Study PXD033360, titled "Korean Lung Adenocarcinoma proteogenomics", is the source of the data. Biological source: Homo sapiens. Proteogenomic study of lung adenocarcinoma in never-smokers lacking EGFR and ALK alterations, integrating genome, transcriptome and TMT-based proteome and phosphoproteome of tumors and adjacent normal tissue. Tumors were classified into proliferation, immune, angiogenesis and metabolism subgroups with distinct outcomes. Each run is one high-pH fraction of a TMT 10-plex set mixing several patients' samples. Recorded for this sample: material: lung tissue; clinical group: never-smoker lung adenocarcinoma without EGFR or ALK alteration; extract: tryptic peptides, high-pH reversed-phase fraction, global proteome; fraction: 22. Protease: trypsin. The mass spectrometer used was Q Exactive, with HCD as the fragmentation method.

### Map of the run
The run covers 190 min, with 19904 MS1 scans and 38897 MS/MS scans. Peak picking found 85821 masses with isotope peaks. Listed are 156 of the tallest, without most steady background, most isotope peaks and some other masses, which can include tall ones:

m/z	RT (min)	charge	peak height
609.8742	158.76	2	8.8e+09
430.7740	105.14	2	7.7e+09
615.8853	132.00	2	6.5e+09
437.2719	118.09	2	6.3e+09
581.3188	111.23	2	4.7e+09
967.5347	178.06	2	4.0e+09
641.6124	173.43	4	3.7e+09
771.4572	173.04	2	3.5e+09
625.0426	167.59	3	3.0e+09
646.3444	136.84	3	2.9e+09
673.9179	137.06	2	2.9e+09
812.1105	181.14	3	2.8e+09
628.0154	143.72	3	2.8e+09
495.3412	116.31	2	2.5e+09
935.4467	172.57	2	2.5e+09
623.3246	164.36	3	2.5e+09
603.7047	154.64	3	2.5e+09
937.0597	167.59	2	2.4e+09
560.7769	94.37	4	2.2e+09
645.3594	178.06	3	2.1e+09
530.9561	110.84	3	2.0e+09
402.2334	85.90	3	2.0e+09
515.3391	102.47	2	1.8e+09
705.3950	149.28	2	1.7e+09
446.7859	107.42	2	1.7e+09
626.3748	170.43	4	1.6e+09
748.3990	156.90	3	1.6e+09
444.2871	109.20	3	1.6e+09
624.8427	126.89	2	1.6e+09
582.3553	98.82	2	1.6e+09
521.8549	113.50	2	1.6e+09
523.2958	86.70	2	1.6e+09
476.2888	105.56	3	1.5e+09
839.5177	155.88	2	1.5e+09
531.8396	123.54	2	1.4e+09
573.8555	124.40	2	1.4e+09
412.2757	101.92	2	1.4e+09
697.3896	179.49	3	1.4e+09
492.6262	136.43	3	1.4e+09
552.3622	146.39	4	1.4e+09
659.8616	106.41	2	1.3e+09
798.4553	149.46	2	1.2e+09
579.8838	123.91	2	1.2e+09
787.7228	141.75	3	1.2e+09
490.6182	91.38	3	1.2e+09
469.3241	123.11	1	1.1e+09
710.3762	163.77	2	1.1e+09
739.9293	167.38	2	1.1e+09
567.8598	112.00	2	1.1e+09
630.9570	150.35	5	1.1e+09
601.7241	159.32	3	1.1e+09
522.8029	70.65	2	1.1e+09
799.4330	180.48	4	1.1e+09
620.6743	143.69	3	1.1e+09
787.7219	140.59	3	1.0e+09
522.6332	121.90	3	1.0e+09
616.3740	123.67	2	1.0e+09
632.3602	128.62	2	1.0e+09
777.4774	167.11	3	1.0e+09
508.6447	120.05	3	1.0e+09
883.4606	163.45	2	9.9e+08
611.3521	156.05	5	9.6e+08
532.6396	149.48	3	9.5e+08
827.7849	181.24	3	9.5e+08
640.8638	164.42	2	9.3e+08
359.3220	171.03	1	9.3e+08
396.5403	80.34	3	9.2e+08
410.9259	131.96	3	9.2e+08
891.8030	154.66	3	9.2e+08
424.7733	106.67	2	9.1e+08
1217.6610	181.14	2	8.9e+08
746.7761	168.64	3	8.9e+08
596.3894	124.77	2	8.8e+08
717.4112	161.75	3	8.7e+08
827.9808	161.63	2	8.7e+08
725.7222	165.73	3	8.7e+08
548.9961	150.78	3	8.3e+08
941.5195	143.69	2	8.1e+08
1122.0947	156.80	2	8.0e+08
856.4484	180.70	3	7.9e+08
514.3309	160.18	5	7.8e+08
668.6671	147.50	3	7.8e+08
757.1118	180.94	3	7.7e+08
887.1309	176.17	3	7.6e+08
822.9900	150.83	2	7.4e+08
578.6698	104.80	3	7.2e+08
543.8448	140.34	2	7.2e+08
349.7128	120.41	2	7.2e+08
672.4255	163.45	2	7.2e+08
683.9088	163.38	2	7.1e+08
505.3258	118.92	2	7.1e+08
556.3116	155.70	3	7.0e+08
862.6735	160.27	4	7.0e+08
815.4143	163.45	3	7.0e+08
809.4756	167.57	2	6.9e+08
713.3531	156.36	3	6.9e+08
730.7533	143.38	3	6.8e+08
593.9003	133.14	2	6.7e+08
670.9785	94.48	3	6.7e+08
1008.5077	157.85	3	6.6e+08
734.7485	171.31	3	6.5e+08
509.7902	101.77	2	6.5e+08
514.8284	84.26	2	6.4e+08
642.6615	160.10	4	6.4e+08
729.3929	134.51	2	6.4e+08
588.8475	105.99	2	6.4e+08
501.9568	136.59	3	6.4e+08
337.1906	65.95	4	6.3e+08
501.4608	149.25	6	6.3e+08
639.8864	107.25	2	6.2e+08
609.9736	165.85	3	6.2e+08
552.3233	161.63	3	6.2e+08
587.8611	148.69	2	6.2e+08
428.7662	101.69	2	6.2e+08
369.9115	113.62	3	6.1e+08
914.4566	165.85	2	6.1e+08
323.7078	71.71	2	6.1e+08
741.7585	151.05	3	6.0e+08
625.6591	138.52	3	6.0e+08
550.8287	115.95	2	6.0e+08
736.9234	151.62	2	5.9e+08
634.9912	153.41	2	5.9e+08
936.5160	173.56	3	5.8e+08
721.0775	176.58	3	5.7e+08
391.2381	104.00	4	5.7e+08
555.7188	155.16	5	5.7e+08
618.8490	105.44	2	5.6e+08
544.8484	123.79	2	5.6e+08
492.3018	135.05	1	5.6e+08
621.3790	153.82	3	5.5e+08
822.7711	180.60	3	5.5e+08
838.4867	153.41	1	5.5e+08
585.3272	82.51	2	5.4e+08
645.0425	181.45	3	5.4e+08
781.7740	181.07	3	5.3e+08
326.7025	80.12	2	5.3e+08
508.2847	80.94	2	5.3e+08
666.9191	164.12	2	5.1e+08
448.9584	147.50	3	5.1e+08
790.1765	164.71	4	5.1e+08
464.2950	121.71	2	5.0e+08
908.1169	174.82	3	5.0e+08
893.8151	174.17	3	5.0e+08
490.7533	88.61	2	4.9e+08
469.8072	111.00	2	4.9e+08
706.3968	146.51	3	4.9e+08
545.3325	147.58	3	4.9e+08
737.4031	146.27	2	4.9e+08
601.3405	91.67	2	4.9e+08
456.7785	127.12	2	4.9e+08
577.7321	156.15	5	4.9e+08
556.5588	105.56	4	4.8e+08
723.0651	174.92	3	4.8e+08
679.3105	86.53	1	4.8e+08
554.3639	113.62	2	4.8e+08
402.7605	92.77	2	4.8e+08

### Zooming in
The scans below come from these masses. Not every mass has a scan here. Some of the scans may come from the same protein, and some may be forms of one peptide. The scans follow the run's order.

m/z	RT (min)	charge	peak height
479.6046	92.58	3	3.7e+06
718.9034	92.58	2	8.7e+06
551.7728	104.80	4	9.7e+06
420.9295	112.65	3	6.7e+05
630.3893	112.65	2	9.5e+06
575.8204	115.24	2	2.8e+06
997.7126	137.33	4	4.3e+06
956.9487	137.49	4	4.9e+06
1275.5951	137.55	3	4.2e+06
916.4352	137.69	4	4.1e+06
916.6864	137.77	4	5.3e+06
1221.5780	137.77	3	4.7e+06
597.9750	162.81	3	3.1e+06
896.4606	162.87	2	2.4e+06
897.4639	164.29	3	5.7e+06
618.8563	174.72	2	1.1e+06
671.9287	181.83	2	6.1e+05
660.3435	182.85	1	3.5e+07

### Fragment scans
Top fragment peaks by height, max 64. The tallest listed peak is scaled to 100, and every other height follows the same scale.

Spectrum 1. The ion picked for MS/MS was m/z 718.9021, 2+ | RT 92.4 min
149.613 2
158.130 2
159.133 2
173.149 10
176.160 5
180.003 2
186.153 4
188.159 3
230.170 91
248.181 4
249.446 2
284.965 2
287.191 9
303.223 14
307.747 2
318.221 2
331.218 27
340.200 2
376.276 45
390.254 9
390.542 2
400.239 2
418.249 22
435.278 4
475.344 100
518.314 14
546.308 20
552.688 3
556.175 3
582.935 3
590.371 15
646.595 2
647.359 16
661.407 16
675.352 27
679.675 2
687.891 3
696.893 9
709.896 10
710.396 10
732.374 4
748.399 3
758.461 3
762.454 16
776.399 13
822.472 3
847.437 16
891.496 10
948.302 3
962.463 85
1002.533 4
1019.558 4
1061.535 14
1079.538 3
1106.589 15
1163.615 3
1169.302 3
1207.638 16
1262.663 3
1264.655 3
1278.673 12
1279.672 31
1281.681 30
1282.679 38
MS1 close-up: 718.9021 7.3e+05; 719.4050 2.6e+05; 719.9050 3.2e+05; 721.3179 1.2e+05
Peak labels:
376.276 → y1
475.344 → y2
590.371 → y3
661.407 → y4
762.454 → y5
891.496 → y6
1019.558 → y7
1106.589 → y8
331.218 → b1
418.249 → b2
546.308 → b3
675.352 → b4
776.399 → b5
847.437 → b6
962.463 → b7
1061.535 → b8
1002.533 → y7-NH3
400.239 → b2-H2O
303.223 → a1
390.254 → a2
518.314 → a3
647.359 → a4
748.399 → a5
709.896 → prec-H2O++
710.396 → prec-NH3++
230.170 → tag ion
Peptide matches:
1. [TMT6plex]-TSQETADVK[TMT6plex]: 0.99

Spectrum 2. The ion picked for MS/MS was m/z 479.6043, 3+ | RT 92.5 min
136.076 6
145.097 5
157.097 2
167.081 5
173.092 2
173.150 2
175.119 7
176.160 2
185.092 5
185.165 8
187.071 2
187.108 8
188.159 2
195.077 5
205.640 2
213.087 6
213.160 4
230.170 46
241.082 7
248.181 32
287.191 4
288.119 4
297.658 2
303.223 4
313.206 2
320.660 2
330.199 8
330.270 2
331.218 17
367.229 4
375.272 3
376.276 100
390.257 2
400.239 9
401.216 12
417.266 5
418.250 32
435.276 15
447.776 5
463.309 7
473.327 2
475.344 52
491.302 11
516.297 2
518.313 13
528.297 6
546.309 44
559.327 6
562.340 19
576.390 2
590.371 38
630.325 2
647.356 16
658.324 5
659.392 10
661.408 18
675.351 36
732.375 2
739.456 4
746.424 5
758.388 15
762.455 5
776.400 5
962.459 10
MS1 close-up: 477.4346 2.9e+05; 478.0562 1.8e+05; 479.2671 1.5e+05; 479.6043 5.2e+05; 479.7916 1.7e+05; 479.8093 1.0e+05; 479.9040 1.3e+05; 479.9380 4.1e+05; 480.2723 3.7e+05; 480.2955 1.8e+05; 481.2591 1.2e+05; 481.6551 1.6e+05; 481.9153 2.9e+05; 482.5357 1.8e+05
Same neutral mass as scan 1, in a different charge state and at about the same time. The peaks in common include that scan's b4, b5, b7, y1, y2, y3, y4 and y5.
Peak labels:
376.276 → y1
475.344 → y2
590.371 → y3
661.408 → y4
762.455 → y5
331.218 → b1
418.250 → b2
546.309 → b3
675.351 → b4
776.400 → b5
962.459 → b7
400.239 → b2-H2O
528.297 → b3-H2O
658.324 → b4-NH3
758.388 → b5-H2O
303.223 → a1
390.257 → a2
518.313 → a3
647.356 → a4
145.097 → internal TA-CO
173.092 → internal TA
187.071 → internal AD
288.119 → internal TAD
230.170 → tag ion
Peptide matches:
1. [TMT6plex]-TSQETADVK[TMT6plex]: 0.99

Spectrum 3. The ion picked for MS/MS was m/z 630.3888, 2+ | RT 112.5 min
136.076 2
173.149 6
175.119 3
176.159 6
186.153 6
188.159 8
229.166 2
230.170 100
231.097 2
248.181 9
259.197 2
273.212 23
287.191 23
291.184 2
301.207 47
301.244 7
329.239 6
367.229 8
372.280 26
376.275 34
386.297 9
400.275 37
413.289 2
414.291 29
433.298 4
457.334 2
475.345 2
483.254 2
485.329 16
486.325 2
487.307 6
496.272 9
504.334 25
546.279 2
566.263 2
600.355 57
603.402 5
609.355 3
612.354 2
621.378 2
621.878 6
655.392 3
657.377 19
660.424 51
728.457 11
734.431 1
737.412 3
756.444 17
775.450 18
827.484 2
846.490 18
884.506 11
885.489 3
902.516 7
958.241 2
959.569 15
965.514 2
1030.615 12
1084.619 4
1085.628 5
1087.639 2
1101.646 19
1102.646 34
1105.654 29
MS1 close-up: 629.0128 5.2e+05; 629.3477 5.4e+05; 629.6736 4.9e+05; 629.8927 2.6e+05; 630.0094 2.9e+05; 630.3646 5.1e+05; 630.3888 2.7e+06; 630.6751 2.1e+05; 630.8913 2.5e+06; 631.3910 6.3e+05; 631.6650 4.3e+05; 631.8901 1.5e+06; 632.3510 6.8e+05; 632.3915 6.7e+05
Peak labels:
376.275 → y1
504.334 → y2
603.402 → y3
660.424 → y4
775.450 → y5
846.490 → y6
959.569 → y7
301.207 → b1
414.291 → b2
485.329 → b3
600.355 → b4
657.377 → b5
756.444 → b6
884.506 → b7
486.325 → y2-H2O
487.307 → y2-NH3
273.212 → a1
386.297 → a2
457.334 → a3
621.378 → prec-H2O++
621.878 → prec-NH3++
230.170 → tag ion
Peptide matches:
1. [TMT6plex]-ALADGVQK[TMT6plex]: 0.99

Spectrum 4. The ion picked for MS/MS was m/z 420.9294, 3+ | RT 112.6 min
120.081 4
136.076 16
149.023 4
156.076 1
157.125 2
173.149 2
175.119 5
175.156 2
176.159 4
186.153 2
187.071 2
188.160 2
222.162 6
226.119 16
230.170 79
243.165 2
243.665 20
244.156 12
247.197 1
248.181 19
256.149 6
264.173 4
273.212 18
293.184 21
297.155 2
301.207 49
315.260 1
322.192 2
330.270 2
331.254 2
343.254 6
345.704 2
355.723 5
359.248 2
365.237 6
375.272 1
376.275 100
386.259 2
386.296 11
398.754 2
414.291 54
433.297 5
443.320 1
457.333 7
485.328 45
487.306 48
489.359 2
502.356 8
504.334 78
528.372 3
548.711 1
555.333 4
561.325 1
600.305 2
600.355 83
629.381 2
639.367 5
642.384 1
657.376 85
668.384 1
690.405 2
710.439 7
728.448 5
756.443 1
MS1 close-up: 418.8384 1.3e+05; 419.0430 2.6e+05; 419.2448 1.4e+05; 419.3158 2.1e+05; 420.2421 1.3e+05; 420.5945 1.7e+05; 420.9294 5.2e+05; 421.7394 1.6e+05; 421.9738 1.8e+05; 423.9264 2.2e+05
Peak labels:
376.275 → y1
504.334 → y2
301.207 → b1
414.291 → b2
485.328 → b3
600.355 → b4
657.376 → b5
756.443 → b6
359.248 → y1-NH3
487.306 → y2-NH3
244.156 → y2-NH3++
639.367 → b5-H2O
273.212 → a1
386.296 → a2
457.333 → a3
629.381 → a5
728.448 → a6
187.071 → internal AD
230.170 → tag ion
Peptide matches:
1. [TMT6plex]-ALADGVQK[TMT6plex] via the M+1 peak: 0.99

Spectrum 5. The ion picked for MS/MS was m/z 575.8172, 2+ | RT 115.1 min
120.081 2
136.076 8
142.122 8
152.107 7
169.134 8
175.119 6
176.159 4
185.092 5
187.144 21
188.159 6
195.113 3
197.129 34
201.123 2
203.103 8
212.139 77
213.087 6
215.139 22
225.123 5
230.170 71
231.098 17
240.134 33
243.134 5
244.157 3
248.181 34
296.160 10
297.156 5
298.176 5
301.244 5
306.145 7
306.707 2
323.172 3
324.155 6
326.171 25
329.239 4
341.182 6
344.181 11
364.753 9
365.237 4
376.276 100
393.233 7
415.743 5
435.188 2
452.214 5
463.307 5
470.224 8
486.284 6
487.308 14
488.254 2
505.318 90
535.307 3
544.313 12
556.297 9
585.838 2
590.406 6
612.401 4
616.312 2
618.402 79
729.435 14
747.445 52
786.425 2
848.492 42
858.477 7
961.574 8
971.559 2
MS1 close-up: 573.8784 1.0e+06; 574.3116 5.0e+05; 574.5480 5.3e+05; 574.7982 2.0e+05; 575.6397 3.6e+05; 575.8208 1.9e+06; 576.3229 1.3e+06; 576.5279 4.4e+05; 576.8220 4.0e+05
Peak labels:
376.276 → y1
505.318 → y2
618.402 → y3
747.445 → y4
848.492 → y5
961.574 → y6
487.308 → y2-H2O
729.435 → y4-H2O
415.743 → y5-H2O++
187.144 → internal LT-CO
197.129 → internal LT-H2O
203.103 → internal TE-CO
213.087 → internal TE-H2O
215.139 → internal LT
225.123 → internal EL-H2O
231.098 → internal TE
243.134 → internal EL
326.171 → internal LTE-H2O
344.181 → internal LTE
230.170 → tag ion
Peptide matches:
1. [Acetyl]-M[Oxidation]LTELEK[TMT6plex]: 0.99

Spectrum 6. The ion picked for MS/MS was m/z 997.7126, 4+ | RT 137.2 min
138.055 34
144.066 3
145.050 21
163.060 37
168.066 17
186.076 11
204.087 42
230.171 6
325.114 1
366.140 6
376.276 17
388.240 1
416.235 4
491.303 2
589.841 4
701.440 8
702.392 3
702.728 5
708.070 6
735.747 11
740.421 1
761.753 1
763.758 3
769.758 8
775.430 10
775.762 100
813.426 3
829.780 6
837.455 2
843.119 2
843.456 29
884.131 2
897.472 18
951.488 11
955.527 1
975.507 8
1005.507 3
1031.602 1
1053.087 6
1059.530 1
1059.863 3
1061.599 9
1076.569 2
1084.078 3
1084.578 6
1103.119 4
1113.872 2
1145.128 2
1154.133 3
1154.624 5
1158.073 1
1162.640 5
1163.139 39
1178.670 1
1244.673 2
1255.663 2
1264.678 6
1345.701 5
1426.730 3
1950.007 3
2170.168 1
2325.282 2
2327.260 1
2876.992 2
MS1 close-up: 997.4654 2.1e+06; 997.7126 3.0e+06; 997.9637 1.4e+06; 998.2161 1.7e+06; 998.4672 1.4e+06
Peak labels:
376.276 → y1
491.303 → y2
701.440 → y4
1031.602 → y7
1178.670 → y8
589.841 → y8++
740.421 → y11++
416.235 → b2
813.426 → b6-H2O
388.240 → a2
138.055 → HexNAc fragment oxonium
144.066 → HexNAc fragment oxonium
168.066 → HexNAc-2H2O oxonium
186.076 → HexNAc-H2O oxonium
204.087 → HexNAc oxonium
366.140 → HexHexNAc oxonium
708.070 → Y0+++
775.762 → Y1+++
843.456 → Y2+++
897.472 → Y3+++
951.488 → Y4+++
1005.507 → Y5+++
1061.599 → Y0++
1163.139 → Y1++
1264.678 → Y2++
1345.701 → Y3++
1426.730 → Y4++
2325.282 → Y1
230.171 → tag ion
Peptide matches:
1. [TMT6plex]-GELN[Glycan:HexNAc2Hex9]TSIFSSRPIDK[TMT6plex] via the M+1 peak: 0.90

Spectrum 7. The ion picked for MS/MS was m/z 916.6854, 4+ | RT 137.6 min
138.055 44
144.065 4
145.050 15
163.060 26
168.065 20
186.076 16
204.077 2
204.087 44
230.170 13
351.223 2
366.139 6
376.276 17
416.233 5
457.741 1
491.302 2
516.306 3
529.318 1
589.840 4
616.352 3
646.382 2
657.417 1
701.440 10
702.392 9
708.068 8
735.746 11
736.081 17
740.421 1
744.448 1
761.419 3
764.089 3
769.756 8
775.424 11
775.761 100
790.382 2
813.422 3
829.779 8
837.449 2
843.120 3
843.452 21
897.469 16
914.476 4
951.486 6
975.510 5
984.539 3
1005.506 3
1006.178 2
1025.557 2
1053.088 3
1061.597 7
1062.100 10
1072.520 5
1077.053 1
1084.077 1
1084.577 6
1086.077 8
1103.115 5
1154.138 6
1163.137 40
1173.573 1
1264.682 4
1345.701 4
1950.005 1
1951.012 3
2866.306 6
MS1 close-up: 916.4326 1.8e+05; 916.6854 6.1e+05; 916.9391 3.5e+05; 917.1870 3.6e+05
Peak labels:
376.276 → y1
491.302 → y2
701.440 → y4
351.223 → y4++
516.306 → y7++
589.840 → y8++
646.382 → y9++
740.421 → y11++
416.233 → b2
529.318 → b3
813.422 → b6-H2O
138.055 → HexNAc fragment oxonium
144.065 → HexNAc fragment oxonium
168.065 → HexNAc-2H2O oxonium
186.076 → HexNAc-H2O oxonium
204.087 → HexNAc oxonium
366.139 → HexHexNAc oxonium
708.068 → Y0+++
775.761 → Y1+++
843.452 → Y2+++
897.469 → Y3+++
951.486 → Y4+++
1005.506 → Y5+++
1061.597 → Y0++
1163.137 → Y1++
1264.682 → Y2++
1345.701 → Y3++
230.170 → tag ion
1062.100 → Y0++ 13C
Peptide matches:
1. [TMT6plex]-GELN[Glycan:HexNAc2Hex7]TSIFSSRPIDK[TMT6plex] via the M+1 peak: 0.90

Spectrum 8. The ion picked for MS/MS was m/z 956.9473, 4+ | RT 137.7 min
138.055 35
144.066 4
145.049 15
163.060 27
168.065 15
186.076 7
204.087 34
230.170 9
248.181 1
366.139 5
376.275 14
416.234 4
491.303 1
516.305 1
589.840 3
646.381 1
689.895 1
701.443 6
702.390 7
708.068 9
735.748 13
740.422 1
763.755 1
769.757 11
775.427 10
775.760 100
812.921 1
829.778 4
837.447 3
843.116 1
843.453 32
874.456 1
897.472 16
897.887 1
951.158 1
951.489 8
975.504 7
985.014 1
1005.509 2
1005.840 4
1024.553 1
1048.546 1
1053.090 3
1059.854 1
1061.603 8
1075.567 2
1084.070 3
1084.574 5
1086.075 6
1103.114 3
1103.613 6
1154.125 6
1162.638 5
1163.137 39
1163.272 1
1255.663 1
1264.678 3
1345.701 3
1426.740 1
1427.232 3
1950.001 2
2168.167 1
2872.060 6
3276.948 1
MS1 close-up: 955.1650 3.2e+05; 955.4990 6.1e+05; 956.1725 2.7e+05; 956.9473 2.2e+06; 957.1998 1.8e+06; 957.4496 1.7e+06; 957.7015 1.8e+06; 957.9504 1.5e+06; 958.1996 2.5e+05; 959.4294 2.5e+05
Peak labels:
376.275 → y1
491.303 → y2
701.443 → y4
516.305 → y7++
589.840 → y8++
646.381 → y9++
689.895 → y10++
740.422 → y11++
416.234 → b2
138.055 → HexNAc fragment oxonium
144.066 → HexNAc fragment oxonium
168.065 → HexNAc-2H2O oxonium
186.076 → HexNAc-H2O oxonium
204.087 → HexNAc oxonium
366.139 → HexHexNAc oxonium
708.068 → Y0+++
775.760 → Y1+++
843.453 → Y2+++
897.472 → Y3+++
951.489 → Y4+++
1005.509 → Y5+++
1061.603 → Y0++
1163.137 → Y1++
1264.678 → Y2++
1345.701 → Y3++
1426.740 → Y4++
230.170 → tag ion
1005.840 → Y5+++ 13C
1427.232 → Y4++ 13C
Peptide matches:
1. [TMT6plex]-GELN[Glycan:HexNAc2Hex8]TSIFSSRPIDK[TMT6plex]: 0.90

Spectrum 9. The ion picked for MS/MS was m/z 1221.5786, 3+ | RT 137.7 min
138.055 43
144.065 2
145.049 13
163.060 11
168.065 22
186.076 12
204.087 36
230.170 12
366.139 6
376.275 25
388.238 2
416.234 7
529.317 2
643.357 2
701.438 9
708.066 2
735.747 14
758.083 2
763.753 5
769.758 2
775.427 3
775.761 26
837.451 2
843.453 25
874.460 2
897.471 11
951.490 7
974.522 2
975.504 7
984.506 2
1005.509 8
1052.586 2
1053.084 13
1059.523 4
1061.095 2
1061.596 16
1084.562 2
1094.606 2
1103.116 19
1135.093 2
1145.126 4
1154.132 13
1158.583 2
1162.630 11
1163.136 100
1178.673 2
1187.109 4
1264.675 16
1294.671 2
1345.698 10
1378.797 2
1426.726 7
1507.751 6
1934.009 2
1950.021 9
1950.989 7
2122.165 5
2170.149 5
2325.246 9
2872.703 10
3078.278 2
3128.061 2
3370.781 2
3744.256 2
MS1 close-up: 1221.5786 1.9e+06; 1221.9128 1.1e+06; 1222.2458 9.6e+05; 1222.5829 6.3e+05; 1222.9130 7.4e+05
Peak labels:
376.275 → y1
701.438 → y4
1178.673 → y8
1378.797 → y10
416.234 → b2
529.317 → b3
643.357 → b4
388.238 → a2
138.055 → HexNAc fragment oxonium
144.065 → HexNAc fragment oxonium
168.065 → HexNAc-2H2O oxonium
186.076 → HexNAc-H2O oxonium
204.087 → HexNAc oxonium
366.139 → HexHexNAc oxonium
708.066 → Y0+++
775.761 → Y1+++
843.453 → Y2+++
897.471 → Y3+++
951.490 → Y4+++
1005.509 → Y5+++
1061.596 → Y0++
1163.136 → Y1++
1264.675 → Y2++
1345.698 → Y3++
1426.726 → Y4++
1507.751 → Y5++
230.170 → tag ion
Peptide matches:
1. [TMT6plex]-GELN[Glycan:HexNAc2Hex7]TSIFSSRPIDK[TMT6plex]: 0.90

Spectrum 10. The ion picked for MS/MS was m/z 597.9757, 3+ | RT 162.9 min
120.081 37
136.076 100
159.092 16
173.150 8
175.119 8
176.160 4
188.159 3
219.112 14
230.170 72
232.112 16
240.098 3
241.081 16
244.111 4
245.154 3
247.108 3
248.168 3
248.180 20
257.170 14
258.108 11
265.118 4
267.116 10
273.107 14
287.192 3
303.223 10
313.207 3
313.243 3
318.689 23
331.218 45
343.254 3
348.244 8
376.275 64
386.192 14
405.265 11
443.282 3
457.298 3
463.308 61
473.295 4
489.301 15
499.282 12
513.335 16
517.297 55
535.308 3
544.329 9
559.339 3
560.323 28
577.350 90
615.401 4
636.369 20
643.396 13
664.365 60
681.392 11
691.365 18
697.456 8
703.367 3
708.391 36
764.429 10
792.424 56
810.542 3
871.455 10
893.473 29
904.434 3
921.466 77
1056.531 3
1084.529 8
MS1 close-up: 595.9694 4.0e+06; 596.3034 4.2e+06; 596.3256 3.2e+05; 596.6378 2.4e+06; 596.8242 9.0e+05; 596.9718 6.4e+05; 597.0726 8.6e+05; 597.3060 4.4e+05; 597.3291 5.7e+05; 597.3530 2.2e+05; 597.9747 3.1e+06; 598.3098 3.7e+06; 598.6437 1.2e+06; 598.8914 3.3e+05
Peak labels:
376.275 → y1
463.308 → y2
577.350 → y3
708.391 → y4
871.455 → y5
331.218 → b1
517.297 → b2
664.365 → b3
792.424 → b4
921.466 → b5
1084.529 → b6
559.339 → y3-H2O
560.323 → y3-NH3
691.365 → y4-NH3
499.282 → b2-H2O
904.434 → b5-NH3
303.223 → a1
489.301 → a2
636.369 → a3
764.429 → a4
893.473 → a5
1056.531 → a6
240.098 → internal QE-H2O
258.108 → internal QE
120.081 → immonium F
136.076 → immonium Y
159.092 → immonium W
230.170 → tag ion
Peptide matches:
1. [TMT6plex]-TWFQEYMNSK[TMT6plex]: 0.99

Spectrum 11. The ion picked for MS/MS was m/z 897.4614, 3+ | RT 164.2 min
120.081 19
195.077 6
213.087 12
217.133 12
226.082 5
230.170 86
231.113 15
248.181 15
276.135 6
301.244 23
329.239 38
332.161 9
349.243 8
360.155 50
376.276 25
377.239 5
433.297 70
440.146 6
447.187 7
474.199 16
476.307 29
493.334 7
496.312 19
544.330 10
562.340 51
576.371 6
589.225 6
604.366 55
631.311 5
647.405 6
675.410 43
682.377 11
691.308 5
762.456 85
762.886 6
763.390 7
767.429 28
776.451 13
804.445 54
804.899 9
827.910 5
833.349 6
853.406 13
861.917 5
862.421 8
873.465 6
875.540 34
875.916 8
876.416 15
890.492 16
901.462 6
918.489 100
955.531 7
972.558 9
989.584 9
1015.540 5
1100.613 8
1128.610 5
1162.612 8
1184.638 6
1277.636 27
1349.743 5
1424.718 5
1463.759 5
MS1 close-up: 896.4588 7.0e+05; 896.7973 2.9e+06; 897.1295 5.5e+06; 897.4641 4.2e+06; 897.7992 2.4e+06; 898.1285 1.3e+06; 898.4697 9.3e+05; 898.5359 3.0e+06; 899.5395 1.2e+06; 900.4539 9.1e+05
Peak labels:
376.276 → y1
433.297 → y2
562.340 → y3
762.456 → y5
875.540 → y6
989.584 → y7
329.239 → b1
476.307 → b2
604.366 → b3
804.445 → b5
918.489 → b6
1015.540 → b7
1162.612 → b8
1277.636 → b9
1424.718 → b10
544.330 → y3-H2O
972.558 → y7-NH3
1100.613 → y8-H2O
1463.759 → y11-CH4SO
901.462 → b6-NH3
301.244 → a1
576.371 → a3
776.451 → a5
890.492 → a6
276.135 → internal FQ
360.155 → internal PFD
474.199 → internal NPFD
120.081 → immonium F
230.170 → tag ion
Peptide matches:
1. [TMT6plex]-VFQAENPFDFM[Oxidation]ENISLEGK[TMT6plex] via the M+1 peak: 0.99

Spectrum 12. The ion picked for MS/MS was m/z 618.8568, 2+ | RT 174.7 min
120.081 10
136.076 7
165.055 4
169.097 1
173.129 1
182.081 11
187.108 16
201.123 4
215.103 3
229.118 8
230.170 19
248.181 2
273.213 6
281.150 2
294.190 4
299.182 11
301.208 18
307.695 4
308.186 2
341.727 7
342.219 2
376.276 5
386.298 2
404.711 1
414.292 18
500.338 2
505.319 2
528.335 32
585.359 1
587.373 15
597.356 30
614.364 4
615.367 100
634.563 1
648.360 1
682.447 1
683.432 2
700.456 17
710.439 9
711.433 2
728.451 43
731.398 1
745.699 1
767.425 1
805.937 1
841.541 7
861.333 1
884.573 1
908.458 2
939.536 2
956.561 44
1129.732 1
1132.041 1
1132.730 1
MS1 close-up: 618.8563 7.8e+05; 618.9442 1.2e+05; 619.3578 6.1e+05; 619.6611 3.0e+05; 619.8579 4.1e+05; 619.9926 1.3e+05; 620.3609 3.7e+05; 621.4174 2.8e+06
Peak labels:
182.081 → y1
281.150 → y2
301.208 → b1
414.292 → b2
528.335 → b3
615.367 → b4
728.451 → b5
841.541 → b6
956.561 → b7
597.356 → b4-H2O
710.439 → b5-H2O
939.536 → b7-NH3
273.213 → a1
386.298 → a2
500.338 → a3
587.373 → a4
700.456 → a5
173.129 → internal SI-CO
187.108 → internal DV-CO
201.123 → internal SI
215.103 → internal DV
229.118 → internal ID
136.076 → immonium Y
230.170 → tag ion
Peptide matches:
1. [TMT6plex]-ALNSIIDVY: 0.99

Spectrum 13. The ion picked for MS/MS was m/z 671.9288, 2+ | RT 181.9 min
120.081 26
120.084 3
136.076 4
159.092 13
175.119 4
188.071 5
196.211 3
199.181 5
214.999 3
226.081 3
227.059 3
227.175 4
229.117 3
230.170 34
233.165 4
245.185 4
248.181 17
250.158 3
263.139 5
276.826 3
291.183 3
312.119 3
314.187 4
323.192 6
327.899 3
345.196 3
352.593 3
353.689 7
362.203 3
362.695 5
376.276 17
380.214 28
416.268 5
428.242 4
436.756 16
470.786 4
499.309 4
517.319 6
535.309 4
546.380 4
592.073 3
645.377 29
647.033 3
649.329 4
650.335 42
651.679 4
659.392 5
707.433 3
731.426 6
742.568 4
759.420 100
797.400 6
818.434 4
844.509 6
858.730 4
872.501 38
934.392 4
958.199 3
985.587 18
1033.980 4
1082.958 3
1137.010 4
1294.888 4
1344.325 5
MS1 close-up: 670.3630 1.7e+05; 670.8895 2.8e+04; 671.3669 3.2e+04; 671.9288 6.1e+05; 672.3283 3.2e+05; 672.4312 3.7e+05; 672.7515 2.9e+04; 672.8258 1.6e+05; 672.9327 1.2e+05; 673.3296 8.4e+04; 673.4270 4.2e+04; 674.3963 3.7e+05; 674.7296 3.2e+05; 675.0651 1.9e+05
Peak labels:
245.185 → y2
416.268 → b2
517.319 → b3
645.377 → b4
759.420 → b5
872.501 → b6
985.587 → b7
227.175 → y2-H2O
499.309 → b3-H2O
731.426 → a5
844.509 → a6
230.170 → tag ion
Peptide matches:
1. [TMT6plex]-VSTQNLLLLL: 0.99

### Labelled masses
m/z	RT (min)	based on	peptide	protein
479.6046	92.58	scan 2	[TMT6plex]-TSQETADVK[TMT6plex]	NUP93
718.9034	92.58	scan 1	[TMT6plex]-TSQETADVK[TMT6plex]	NUP93
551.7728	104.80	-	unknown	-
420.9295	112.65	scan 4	[TMT6plex]-ALADGVQK[TMT6plex] via the M+1 peak	APOL1
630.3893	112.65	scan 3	[TMT6plex]-ALADGVQK[TMT6plex]	APOL1
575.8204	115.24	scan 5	[Acetyl]-M[Oxidation]LTELEK[TMT6plex]	S100A8
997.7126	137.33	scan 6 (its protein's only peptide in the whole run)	[TMT6plex]-GELN[Glycan:HexNAc2Hex9]TSIFSSRPIDK[TMT6plex] via the M+1 peak	PCYOX1 (rests on one peptide)
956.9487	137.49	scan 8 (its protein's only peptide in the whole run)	[TMT6plex]-GELN[Glycan:HexNAc2Hex8]TSIFSSRPIDK[TMT6plex]	PCYOX1 (rests on one peptide)
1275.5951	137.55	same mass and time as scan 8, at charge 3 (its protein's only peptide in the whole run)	[TMT6plex]-GELN[Glycan:HexNAc2Hex8]TSIFSSRPIDK[TMT6plex]	PCYOX1 (rests on one peptide)
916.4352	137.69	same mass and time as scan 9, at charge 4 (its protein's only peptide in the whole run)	[TMT6plex]-GELN[Glycan:HexNAc2Hex7]TSIFSSRPIDK[TMT6plex]	PCYOX1 (rests on one peptide)
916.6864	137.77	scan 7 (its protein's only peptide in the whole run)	[TMT6plex]-GELN[Glycan:HexNAc2Hex7]TSIFSSRPIDK[TMT6plex] via the M+1 peak	PCYOX1 (rests on one peptide)
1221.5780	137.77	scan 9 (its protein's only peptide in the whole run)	[TMT6plex]-GELN[Glycan:HexNAc2Hex7]TSIFSSRPIDK[TMT6plex]	PCYOX1 (rests on one peptide)
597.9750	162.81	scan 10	[TMT6plex]-TWFQEYMNSK[TMT6plex]	NUP93
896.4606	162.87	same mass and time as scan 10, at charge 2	[TMT6plex]-TWFQEYMNSK[TMT6plex]	NUP93
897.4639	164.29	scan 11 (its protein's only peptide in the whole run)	[TMT6plex]-VFQAENPFDFM[Oxidation]ENISLEGK[TMT6plex] via the M+1 peak	RRM2B (rests on one peptide)
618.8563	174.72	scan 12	[TMT6plex]-ALNSIIDVY	S100A8
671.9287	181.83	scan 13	[TMT6plex]-VSTQNLLLLL	APOL1
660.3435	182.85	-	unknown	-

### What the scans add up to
- Scans 1, 2 and 10: 2 peptides of Nuclear pore complex protein Nup93 (NUP93, Q8N1F7). These scans cover residues 51-59 and 350-359 of its 819 residues.
- Scans 3, 4 and 13: 2 peptides of Apolipoprotein L1 (APOL1, O14791). These scans cover residues 79-88 and 160-167 of its 398 residues.
- Scans 5 and 12: 2 peptides of Protein S100-A8 (S100A8, P05109). These scans cover residues 1-16 of its 93 residues.